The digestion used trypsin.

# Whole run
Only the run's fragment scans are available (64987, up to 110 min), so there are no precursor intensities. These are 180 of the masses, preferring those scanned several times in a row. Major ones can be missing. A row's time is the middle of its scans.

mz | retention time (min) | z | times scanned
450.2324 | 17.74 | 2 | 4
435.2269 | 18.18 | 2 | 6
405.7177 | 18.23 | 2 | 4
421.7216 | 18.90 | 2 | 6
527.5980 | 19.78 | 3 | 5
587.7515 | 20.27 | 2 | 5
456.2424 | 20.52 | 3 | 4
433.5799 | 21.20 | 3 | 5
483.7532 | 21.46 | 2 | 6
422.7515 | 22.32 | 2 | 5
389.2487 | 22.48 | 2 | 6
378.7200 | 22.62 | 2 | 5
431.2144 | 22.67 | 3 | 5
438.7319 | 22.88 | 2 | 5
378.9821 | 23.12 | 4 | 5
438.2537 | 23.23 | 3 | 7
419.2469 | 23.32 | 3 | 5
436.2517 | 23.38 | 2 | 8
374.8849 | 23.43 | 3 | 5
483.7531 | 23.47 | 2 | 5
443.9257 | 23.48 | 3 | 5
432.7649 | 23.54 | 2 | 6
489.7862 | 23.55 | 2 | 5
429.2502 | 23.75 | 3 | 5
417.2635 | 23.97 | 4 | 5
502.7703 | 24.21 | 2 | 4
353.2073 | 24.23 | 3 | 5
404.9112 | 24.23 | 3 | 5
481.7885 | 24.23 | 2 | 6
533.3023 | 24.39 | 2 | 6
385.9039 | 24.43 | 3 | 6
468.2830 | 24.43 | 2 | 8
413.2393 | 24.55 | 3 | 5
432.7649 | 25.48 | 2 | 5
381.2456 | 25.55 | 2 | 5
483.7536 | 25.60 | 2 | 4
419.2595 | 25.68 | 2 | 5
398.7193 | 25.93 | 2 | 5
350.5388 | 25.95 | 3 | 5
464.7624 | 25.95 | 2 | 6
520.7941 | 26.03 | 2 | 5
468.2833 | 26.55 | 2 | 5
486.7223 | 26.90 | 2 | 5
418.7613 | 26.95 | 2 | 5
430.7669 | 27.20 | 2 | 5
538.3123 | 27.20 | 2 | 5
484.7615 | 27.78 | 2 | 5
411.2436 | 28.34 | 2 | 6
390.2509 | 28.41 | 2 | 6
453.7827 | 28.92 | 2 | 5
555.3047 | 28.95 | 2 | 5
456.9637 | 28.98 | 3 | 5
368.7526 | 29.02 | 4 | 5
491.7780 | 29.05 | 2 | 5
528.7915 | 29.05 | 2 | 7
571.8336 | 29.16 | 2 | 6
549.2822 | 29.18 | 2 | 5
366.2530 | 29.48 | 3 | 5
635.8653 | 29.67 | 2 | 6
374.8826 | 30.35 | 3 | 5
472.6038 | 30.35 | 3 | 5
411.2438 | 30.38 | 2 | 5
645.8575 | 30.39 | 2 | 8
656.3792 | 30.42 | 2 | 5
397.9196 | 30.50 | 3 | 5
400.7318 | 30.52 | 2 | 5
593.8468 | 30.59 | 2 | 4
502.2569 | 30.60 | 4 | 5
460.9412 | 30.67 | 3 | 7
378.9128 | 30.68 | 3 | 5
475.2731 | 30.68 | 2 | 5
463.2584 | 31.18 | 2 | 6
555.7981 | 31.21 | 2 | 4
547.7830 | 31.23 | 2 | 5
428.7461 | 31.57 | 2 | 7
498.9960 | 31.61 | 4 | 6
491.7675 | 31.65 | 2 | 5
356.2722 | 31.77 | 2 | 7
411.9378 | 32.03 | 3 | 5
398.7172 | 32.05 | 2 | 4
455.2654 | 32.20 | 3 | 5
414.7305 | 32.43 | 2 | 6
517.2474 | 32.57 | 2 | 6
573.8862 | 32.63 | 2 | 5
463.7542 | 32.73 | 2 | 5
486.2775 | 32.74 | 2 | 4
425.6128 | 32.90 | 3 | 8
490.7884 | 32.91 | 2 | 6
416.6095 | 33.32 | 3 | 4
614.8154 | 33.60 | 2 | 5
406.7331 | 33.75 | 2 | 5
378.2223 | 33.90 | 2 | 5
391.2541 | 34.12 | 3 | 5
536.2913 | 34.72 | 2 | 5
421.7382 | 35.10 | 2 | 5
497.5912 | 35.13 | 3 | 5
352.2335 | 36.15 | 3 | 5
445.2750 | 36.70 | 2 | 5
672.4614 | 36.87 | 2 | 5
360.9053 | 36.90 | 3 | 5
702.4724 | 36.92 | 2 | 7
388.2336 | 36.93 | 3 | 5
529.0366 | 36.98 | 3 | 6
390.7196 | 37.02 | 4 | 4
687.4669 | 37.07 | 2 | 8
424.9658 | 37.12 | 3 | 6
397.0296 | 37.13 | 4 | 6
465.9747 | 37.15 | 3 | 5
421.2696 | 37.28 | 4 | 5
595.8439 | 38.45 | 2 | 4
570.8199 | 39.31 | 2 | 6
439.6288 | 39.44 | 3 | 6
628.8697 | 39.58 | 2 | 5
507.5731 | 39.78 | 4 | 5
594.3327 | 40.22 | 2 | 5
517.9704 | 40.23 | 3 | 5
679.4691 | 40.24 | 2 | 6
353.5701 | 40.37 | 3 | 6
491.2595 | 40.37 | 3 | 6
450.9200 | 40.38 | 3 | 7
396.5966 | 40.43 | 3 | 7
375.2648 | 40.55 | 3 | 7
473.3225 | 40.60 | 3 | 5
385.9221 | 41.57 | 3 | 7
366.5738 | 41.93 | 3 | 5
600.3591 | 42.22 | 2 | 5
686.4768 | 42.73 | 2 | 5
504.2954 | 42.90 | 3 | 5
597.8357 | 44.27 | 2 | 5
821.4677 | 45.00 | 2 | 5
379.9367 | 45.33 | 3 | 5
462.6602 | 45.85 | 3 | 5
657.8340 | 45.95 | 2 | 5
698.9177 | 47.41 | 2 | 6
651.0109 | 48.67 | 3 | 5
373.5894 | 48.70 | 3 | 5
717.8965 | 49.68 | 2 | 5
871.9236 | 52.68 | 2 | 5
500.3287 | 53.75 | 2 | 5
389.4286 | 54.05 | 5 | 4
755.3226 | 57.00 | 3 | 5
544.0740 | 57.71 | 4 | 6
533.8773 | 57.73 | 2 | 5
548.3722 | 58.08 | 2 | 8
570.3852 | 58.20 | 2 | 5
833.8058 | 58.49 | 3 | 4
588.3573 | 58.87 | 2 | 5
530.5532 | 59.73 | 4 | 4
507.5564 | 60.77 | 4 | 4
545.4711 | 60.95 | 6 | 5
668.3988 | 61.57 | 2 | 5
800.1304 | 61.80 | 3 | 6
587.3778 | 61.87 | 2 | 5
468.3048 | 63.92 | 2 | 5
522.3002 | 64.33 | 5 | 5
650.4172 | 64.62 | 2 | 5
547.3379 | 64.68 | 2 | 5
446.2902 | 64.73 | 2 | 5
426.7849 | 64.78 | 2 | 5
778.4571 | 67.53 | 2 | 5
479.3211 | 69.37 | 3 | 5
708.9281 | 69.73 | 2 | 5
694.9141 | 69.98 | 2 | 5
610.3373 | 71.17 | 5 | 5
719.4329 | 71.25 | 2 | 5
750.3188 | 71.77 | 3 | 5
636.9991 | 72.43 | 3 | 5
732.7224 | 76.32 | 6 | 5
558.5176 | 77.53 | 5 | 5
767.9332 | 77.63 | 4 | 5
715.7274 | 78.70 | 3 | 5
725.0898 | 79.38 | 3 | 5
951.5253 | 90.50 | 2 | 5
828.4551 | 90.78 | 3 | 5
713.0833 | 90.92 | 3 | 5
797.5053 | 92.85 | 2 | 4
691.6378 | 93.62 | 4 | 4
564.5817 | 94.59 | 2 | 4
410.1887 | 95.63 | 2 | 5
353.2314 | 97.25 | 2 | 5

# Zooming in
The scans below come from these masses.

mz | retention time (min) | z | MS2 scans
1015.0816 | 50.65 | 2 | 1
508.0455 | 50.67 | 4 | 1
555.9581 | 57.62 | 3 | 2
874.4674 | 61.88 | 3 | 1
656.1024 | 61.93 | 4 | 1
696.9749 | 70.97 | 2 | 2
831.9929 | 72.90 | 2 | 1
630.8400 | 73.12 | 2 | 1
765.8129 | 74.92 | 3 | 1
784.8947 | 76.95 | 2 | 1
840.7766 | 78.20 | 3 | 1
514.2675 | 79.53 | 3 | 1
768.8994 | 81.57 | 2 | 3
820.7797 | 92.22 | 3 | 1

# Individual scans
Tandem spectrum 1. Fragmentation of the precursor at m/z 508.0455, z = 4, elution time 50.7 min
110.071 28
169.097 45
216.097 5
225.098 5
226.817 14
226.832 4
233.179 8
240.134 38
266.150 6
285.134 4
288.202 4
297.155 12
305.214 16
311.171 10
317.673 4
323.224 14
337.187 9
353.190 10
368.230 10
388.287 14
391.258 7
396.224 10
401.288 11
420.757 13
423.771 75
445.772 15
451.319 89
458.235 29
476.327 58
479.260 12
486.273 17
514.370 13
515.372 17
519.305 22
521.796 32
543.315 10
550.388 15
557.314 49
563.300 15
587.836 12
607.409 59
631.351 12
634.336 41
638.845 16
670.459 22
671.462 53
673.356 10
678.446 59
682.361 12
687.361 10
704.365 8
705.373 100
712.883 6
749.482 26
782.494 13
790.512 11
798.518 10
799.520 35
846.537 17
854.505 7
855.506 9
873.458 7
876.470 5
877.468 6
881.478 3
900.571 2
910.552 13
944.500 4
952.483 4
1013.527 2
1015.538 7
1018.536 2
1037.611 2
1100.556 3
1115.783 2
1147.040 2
Peptide: [TMTpro]-Q[Deamidated]EAAPAAAPAPAAGVK[TMTpro] (98%)
Peak assignments: 240.134 (internal AAP), 266.150 (internal PAP), 297.155 (internal PAAG), 305.214 (tag ion), 311.171 (internal AAPA), 337.187 (internal APAP), 396.224 (internal PAAGV), 423.771 (y6++), 451.319 (y1), 479.260 (internal PAAAPA), 550.388 (y2), 563.300 (b2), 607.409 (y3), 634.336 (b3), 678.446 (y4), 687.361 (b4-H2O), 705.373 (b4), 749.482 (y5), 846.537 (y6), 873.458 (b6), 944.500 (b7), 1015.538 (b8)

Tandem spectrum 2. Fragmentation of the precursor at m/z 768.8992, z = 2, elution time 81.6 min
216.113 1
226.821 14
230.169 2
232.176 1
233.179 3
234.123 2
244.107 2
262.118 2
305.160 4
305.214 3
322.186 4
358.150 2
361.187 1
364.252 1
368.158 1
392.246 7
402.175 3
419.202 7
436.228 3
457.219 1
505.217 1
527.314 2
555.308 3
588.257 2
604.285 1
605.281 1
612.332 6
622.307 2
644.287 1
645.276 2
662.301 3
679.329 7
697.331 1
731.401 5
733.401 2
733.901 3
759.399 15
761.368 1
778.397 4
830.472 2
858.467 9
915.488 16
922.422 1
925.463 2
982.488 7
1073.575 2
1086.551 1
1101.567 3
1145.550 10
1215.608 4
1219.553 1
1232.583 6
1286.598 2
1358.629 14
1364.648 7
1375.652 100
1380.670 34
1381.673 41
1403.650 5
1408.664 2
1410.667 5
Peptide: [TMTpro]-SYGFVGWNFR (99%)
Peak assignments: 305.160 (y2-NH3), 305.214 (tag ion), 322.186 (y2), 358.150 (internal GWN), 361.187 (internal GFVG), 364.252 (a1), 368.158 (internal YGF), 392.246 (b1), 419.202 (y3-NH3), 436.228 (y3), 457.219 (internal VGWN), 505.217 (internal GWNF), 527.314 (a2), 555.308 (b2), 605.281 (y4-NH3), 612.332 (b3), 622.307 (y4), 662.301 (y5-NH3), 679.329 (y5), 731.401 (a4), 759.399 (b4), 761.368 (y6-NH3), 778.397 (y6), 830.472 (a5), 858.467 (b5), 915.488 (b6), 925.463 (y7), 982.488 (y8), 1073.575 (a7), 1101.567 (b7), 1145.550 (y9), 1215.608 (b8)

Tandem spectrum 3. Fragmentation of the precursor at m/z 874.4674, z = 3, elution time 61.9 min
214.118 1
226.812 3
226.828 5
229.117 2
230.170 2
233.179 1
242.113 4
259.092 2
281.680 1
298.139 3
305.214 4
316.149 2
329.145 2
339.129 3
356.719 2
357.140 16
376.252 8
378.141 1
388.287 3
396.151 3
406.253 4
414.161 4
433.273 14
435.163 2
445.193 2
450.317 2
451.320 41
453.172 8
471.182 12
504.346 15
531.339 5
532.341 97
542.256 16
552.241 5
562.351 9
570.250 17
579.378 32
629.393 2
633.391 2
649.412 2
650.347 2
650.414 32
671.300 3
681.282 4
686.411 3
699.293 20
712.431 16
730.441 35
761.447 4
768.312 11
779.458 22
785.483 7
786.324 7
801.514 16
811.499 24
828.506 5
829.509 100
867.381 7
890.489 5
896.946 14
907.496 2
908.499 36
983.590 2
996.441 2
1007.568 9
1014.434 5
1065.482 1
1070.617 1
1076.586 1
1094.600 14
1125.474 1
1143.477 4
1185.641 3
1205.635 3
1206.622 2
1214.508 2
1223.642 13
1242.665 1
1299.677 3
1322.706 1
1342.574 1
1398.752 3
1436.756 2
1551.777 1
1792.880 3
Peptide: [TMTpro]-AGVPTVPGSDGGVESVEEAQK[TMTpro] (99%)
Peak assignments: 214.118 (internal GGV), 229.117 (internal VE), 242.113 (internal PGS), 259.092 (internal EE), 281.680 (y2-NH3++), 298.139 (internal VES-H2O), 305.214 (tag ion), 316.149 (internal VES), 329.145 (internal EAQ), 357.140 (internal PGSD), 376.252 (b1), 414.161 (internal PGSDG), 433.273 (b2), 445.193 (internal ESVE), 451.320 (y1), 471.182 (internal PGSDGG), 504.346 (a3), 532.341 (b3), 562.351 (y2-NH3), 579.378 (y2), 629.393 (b4), 633.391 (y3-NH3), 650.414 (y3), 712.431 (b5-H2O), 730.441 (b5), 761.447 (y4-H2O), 779.458 (y4), 801.514 (a6), 811.499 (b6-H2O), 829.509 (b6), 890.489 (y5-H2O), 896.946 (y15++), 908.499 (y5), 983.590 (b8), 1007.568 (y6), 1070.617 (b9), 1076.586 (y7-H2O), 1094.600 (y7), 1185.641 (b10), 1205.635 (y8-H2O), 1206.622 (y8-NH3), 1223.642 (y8), 1242.665 (b11), 1299.677 (b12), 1322.706 (y9), 1398.752 (b13), 1436.756 (y11), 1551.777 (y12), 1792.880 (y15)

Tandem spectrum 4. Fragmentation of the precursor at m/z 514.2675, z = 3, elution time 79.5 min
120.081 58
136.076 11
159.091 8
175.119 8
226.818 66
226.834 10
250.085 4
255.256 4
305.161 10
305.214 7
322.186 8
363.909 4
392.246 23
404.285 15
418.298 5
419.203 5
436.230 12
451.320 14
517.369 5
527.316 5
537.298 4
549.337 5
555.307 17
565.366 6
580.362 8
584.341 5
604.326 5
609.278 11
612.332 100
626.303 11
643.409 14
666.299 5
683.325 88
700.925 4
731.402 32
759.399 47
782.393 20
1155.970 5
Compared with scan 2, the neutral mass is about 4.00 Da heavier. Recurring here: that scan's b1, b2, b3, b4, y2 and y3. Moved by the same mass: that scan's y4 to 626.303, y5 to 683.325, y6 to 782.393.
Peptide: [TMTpro]-SYGFVGW[Trp->Kynurenin]NFR (90%)
Peak assignments: 120.081 (immonium F), 136.076 (immonium Y), 159.091 (immonium W), 175.119 (y1), 305.161 (y2-NH3), 305.214 (tag ion), 322.186 (y2), 392.246 (b1), 419.203 (y3-NH3), 436.230 (y3), 527.316 (a2), 537.298 (b2-H2O), 555.307 (b2), 584.341 (a3), 609.278 (y4-NH3), 612.332 (b3), 626.303 (y4), 666.299 (y5-NH3), 683.325 (y5), 731.402 (a4), 759.399 (b4), 782.393 (y6)

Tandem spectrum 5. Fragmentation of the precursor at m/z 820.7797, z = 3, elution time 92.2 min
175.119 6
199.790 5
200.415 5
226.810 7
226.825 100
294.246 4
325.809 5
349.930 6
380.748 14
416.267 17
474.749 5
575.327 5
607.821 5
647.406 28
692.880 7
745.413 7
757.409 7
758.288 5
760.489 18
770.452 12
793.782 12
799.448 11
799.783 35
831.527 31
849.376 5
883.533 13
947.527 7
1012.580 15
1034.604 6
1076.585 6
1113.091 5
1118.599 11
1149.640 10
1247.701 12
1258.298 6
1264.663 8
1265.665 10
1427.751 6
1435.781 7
Peptide: [TMTpro]-LGTALAMAVDHEINM[Oxidation]VSLVR (90%)
Peak assignments: 175.119 (y1), 647.406 (b4), 692.880 (b11++), 757.409 (b12++), 760.489 (b5), 770.452 (y7-CH4SO), 799.448 (precursor-CH4SO+++), 831.527 (b6), 883.533 (y8-CH4SO), 947.527 (y8), 1012.580 (y9-CH4SO), 1076.585 (y9), 1149.640 (y10-CH4SO), 1247.701 (b10), 1264.663 (y11-CH4SO), 1265.665 (y11-CH4SO isotope), 1427.751 (y12)

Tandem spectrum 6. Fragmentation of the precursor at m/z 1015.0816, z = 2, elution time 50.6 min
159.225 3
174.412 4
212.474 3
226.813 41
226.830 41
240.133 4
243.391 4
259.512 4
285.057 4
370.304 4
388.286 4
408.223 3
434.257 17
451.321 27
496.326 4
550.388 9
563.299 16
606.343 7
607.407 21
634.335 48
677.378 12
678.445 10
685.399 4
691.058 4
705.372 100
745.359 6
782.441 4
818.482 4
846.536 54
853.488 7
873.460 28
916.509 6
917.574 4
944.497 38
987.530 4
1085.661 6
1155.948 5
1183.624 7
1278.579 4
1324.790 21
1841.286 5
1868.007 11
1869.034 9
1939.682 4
The same neutral mass as scan 1, in a different charge state and at about the same time. Recurring here: that scan's b4, b6, b7, y1, y2, y3, y4 and y6.
Peptide: [TMTpro]-Q[Deamidated]EAAPAAAPAPAAGVK[TMTpro] (99%)
Peak assignments: 240.133 (internal AAP), 408.223 (internal PAAAP), 434.257 (b1), 451.321 (y1), 550.388 (y2), 563.299 (b2), 606.343 (a3), 607.407 (y3), 634.335 (b3), 677.378 (a4), 678.445 (y4), 705.372 (b4), 846.536 (y6), 873.460 (b6), 916.509 (a7), 917.574 (y7), 944.497 (b7), 1085.661 (y9), 1183.624 (b10), 1324.790 (y12)

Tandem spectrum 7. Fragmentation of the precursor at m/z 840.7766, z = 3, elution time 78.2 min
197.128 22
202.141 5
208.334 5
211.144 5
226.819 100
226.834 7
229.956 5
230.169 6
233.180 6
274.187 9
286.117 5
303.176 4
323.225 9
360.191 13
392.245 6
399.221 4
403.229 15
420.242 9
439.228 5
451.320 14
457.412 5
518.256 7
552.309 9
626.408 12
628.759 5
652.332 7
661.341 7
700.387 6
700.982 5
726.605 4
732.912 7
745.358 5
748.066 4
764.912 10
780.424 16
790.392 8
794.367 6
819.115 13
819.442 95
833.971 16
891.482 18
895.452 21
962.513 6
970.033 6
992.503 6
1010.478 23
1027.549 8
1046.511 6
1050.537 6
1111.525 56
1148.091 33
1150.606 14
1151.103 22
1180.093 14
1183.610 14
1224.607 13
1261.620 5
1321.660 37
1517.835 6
Peptide: [TMTpro]-DAM[Oxidation]TDK[TMTpro]IEVVFEDEVR (90%)
Peak assignments: 274.187 (y2), 392.245 (a1), 403.229 (y3), 420.242 (b1), 518.256 (y4), 700.387 (b7++), 764.912 (b8++), 790.392 (b5-CH4SO), 794.367 (y6), 819.442 (precursor-CH4SO+++), 833.971 (y11++), 891.482 (y12++), 992.503 (y8), 1050.537 (b13-H2O++)

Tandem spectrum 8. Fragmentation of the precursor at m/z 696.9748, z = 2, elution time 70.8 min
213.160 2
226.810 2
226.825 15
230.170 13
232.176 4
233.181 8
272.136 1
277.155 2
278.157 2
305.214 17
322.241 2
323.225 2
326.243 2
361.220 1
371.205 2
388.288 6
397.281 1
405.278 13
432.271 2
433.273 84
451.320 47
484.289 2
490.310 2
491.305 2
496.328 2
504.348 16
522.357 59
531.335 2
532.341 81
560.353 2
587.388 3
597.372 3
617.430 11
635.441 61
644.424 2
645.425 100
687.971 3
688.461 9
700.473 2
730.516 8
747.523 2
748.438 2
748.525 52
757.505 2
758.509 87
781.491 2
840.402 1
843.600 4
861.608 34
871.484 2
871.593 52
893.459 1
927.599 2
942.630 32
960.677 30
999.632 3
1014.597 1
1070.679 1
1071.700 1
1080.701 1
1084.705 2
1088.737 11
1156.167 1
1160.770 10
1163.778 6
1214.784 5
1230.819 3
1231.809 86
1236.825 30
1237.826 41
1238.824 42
Peptide: [TMTpro]-QVIILAK[TMTpro] (95%)
Peak assignments: 213.160 (internal VI), 305.214 (tag ion), 326.243 (internal VII), 405.278 (a1), 433.273 (b1), 451.320 (y1), 504.348 (a2), 522.357 (y2), 532.341 (b2), 617.430 (a3), 635.441 (y3), 645.425 (b3), 687.971 (precursor-H2O++), 688.461 (precursor-NH3++), 730.516 (y4-H2O), 748.525 (y4), 758.509 (b4), 843.600 (a5), 861.608 (y5), 871.593 (b5), 942.630 (b6), 960.677 (y6)

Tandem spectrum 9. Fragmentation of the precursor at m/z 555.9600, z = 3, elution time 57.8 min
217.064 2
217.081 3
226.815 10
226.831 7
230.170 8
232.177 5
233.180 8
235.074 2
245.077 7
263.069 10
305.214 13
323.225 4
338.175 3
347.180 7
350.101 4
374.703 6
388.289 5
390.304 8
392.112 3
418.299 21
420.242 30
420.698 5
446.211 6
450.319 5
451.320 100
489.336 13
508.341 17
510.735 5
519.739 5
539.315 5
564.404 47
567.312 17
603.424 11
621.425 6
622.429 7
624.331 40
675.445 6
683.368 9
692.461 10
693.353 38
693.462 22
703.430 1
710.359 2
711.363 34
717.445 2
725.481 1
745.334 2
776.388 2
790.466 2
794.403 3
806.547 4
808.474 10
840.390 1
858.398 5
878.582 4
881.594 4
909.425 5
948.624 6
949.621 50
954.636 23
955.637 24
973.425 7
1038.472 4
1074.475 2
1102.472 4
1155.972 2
Peptide: [TMTpro]-DFGSM[Oxidation]DELK[TMTpro] (99%)
Peak assignments: 217.064 (internal SM[Oxidation]-H2O), 217.081 (internal DE-CO), 235.074 (internal SM[Oxidation]), 245.077 (internal DE), 263.069 (internal M[Oxidation]D), 305.214 (tag ion), 350.101 (internal SM[Oxidation]D), 392.112 (internal M[Oxidation]DE), 420.242 (b1), 451.320 (y1), 539.315 (a2), 564.404 (y2), 567.312 (b2), 624.331 (b3), 683.368 (a4), 693.353 (b4-H2O), 711.363 (b4), 790.466 (y4-H2O), 794.403 (b5-CH4SO), 808.474 (y4), 840.390 (b5-H2O), 858.398 (b5), 909.425 (b6-CH4SO), 973.425 (b6), 1038.472 (b7-CH4SO), 1074.475 (a7), 1102.472 (b7)

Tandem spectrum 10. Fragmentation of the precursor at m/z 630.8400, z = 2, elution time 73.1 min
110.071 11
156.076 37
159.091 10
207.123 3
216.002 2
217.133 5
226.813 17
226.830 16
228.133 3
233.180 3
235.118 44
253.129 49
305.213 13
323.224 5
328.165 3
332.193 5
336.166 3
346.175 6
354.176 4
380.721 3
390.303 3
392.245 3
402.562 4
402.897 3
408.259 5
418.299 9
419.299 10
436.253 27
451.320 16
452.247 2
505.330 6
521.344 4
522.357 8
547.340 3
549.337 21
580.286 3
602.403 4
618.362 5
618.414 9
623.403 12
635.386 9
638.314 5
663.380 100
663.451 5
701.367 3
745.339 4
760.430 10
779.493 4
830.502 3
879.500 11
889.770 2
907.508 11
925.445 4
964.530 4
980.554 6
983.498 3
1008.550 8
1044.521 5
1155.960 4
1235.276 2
Peptide: [TMTpro]-MLNPFTPH (99%)
Peak assignments: 110.071 (immonium H), 156.076 (y1), 228.133 (internal LN), 235.118 (y2-H2O), 253.129 (y2), 305.213 (tag ion), 328.165 (internal PFT-H2O), 336.166 (y3-H2O), 346.175 (internal PFT), 354.176 (y3), 408.259 (a1), 436.253 (b1), 521.344 (a2), 549.337 (b2), 580.286 (y5-H2O), 635.386 (a3), 663.380 (b3), 760.430 (b4), 879.500 (a5), 907.508 (b5), 980.554 (a6), 1008.550 (b6)

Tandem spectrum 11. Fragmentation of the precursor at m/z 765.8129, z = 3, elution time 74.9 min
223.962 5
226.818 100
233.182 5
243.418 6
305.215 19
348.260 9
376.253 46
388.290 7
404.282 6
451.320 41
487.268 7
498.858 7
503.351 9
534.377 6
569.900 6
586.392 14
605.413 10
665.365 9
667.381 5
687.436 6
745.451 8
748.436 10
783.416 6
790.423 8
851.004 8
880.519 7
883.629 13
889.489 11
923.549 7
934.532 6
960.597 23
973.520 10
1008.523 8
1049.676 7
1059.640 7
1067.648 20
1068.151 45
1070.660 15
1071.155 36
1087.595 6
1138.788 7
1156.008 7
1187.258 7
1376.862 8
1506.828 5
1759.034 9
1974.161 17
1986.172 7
Peptide: [TMTpro]-APLTGNDLAAALK[TMTpro]K[TMTpro] (99%)
Peak assignments: 305.215 (tag ion), 348.260 (a1), 376.253 (b1), 451.320 (y1), 498.858 (y3++), 534.377 (y4++), 569.900 (y5++), 586.392 (b3), 605.413 (y6++), 687.436 (b4), 883.629 (y2), 960.597 (y13++), 973.520 (b7), 1138.788 (y5)

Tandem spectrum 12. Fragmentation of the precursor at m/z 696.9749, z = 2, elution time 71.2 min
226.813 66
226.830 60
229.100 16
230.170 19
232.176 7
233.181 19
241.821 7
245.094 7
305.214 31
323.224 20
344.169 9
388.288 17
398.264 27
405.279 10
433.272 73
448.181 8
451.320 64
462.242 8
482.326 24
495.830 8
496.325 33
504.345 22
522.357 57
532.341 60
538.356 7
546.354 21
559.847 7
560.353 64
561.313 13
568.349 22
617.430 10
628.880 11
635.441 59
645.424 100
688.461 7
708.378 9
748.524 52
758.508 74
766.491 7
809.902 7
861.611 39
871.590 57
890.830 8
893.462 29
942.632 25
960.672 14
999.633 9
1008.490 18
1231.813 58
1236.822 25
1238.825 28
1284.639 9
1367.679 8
Same precursor as scan 8 and at about the same time. The peaks in common include that scan's b5, b6, y1, y2, y3, y4, y5 and y6.
Peptide: [TMTpro]-QVIILAK[TMTpro] (95%)
Peak assignments: 305.214 (tag ion), 405.279 (a1), 433.272 (b1), 451.320 (y1), 504.345 (a2), 522.357 (y2), 532.341 (b2), 617.430 (a3), 635.441 (y3), 645.424 (b3), 688.461 (precursor-NH3++), 748.524 (y4), 758.508 (b4), 861.611 (y5), 871.590 (b5), 942.632 (b6), 960.672 (y6)

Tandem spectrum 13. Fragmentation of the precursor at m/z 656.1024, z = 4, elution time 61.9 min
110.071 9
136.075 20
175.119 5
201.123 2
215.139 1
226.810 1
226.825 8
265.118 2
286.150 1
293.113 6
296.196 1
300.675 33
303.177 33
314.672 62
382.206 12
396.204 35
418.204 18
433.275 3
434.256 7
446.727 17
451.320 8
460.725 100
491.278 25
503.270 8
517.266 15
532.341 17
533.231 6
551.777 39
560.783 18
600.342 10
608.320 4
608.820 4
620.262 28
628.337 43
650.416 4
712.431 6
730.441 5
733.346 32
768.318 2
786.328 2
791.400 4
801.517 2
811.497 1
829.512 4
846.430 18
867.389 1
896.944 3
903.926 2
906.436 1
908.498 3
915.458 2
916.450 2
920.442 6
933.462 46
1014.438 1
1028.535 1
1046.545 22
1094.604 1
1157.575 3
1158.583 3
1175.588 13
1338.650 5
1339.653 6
Same neutral mass as scan 3, at another charge and at about the same time. The peaks in common include scan 3's b3, b5, b6, y1, y3, y5, y7 and y15++.
Peptide: [TMTpro]-AGVPTVPGSDGGVESVEEAQK[TMTpro] (90%)
Peak assignments: 433.275 (b2), 451.320 (y1), 532.341 (b3), 650.416 (y3), 712.431 (b5-H2O), 730.441 (b5), 801.517 (a6), 811.497 (b6-H2O), 829.512 (b6), 896.944 (y15++), 908.498 (y5), 1094.604 (y7)
Apparently also in the isolation window: [TMTpro]-EGHYEISLLSDDGAR (3+), giving 175.119 (y1), 303.177 (y3), 418.204 (y4), 491.278 (b2), 533.231 (y5), 620.262 (y6), 628.337 (b3), 733.346 (y7), 791.400 (b4), 846.430 (y8), 920.442 (b5), 933.462 (y9), 1046.545 (y10), 1175.588 (y11), 1338.650 (y12)

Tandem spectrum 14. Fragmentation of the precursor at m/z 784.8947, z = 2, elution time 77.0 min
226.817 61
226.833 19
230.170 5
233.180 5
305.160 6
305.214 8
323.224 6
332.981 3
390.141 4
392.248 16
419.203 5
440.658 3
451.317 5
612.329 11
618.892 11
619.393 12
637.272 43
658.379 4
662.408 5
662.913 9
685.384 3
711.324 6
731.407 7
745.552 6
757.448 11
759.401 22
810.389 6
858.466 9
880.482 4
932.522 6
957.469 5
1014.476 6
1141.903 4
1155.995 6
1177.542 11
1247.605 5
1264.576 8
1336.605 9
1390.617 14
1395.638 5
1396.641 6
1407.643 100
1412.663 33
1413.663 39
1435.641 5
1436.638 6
Relative to scan 2, this peptide measures about 31.99 Da heavier. The peaks in common include that scan's b1, b3, b4 and b5. Moved by the same mass: scan 2's b8 to 1247.605, y5 to 711.324, y6 to 810.389, y7 to 957.469, y8 to 1014.476.
Peptide: [TMTpro]-SYGFVGW[Dioxidation]NFR (90%)
Peak assignments: 305.160 (y2-NH3), 305.214 (tag ion), 390.141 (internal GW[Dioxidation]N), 392.248 (b1), 419.203 (y3-NH3), 612.329 (b3), 637.272 (y4-NH3), 711.324 (y5), 731.407 (a4), 759.401 (b4), 810.389 (y6), 858.466 (b5), 957.469 (y7), 1014.476 (y8), 1177.542 (y9), 1247.605 (b8)

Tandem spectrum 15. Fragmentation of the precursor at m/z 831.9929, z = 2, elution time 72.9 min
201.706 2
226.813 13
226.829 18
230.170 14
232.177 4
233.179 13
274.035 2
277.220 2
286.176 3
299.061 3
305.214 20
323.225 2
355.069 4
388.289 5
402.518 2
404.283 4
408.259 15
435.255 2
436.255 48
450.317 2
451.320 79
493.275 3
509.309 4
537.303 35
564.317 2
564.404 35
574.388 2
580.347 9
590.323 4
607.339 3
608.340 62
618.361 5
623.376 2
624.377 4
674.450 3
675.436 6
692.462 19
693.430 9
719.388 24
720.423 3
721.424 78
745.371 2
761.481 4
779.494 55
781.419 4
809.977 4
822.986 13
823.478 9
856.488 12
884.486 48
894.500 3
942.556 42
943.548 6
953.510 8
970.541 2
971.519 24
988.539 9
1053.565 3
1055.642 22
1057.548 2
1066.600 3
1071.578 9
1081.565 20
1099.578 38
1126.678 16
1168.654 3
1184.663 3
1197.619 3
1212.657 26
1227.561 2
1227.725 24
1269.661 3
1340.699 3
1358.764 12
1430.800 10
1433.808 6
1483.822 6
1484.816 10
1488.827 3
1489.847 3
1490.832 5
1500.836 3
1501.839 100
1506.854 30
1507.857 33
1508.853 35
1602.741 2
Peptide: [TMTpro]-MTALYSQIK[TMTpro] (99%)
Peak assignments: 286.176 (internal TAL), 305.214 (tag ion), 408.259 (a1), 436.255 (b1), 451.320 (y1), 509.309 (a2), 537.303 (b2), 564.404 (y2), 580.347 (a3), 590.323 (b3-H2O), 608.340 (b3), 674.450 (y3-H2O), 675.436 (y3-NH3), 692.462 (y3), 693.430 (a4), 721.424 (b4), 761.481 (y4-H2O), 779.494 (y4), 822.986 (precursor-H2O++), 823.478 (precursor-NH3++), 856.488 (a5), 884.486 (b5), 942.556 (y5), 953.510 (b6-H2O), 971.519 (b6), 1055.642 (y6), 1071.578 (a7), 1081.565 (b7-H2O), 1099.578 (b7), 1126.678 (y7), 1184.663 (a8), 1212.657 (b8), 1227.725 (y8)

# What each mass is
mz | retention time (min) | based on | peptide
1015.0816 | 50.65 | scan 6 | [TMTpro]-Q[Deamidated]EAAPAAAPAPAAGVK[TMTpro]
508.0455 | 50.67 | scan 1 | [TMTpro]-Q[Deamidated]EAAPAAAPAPAAGVK[TMTpro]
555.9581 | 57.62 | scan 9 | [TMTpro]-DFGSM[Oxidation]DELK[TMTpro]
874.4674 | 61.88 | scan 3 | [TMTpro]-AGVPTVPGSDGGVESVEEAQK[TMTpro]
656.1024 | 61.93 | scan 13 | [TMTpro]-AGVPTVPGSDGGVESVEEAQK[TMTpro]
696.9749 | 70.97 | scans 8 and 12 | [TMTpro]-QVIILAK[TMTpro]
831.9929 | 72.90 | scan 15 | [TMTpro]-MTALYSQIK[TMTpro]
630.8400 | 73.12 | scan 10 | [TMTpro]-MLNPFTPH
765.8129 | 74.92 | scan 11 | [TMTpro]-APLTGNDLAAALK[TMTpro]K[TMTpro]
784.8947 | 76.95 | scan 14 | [TMTpro]-SYGFVGW[Dioxidation]NFR
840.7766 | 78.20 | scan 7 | [TMTpro]-DAM[Oxidation]TDK[TMTpro]IEVVFEDEVR
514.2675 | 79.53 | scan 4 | [TMTpro]-SYGFVGW[Trp->Kynurenin]NFR
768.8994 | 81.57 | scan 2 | [TMTpro]-SYGFVGWNFR
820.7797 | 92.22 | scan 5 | [TMTpro]-LGTALAMAVDHEINM[Oxidation]VSLVR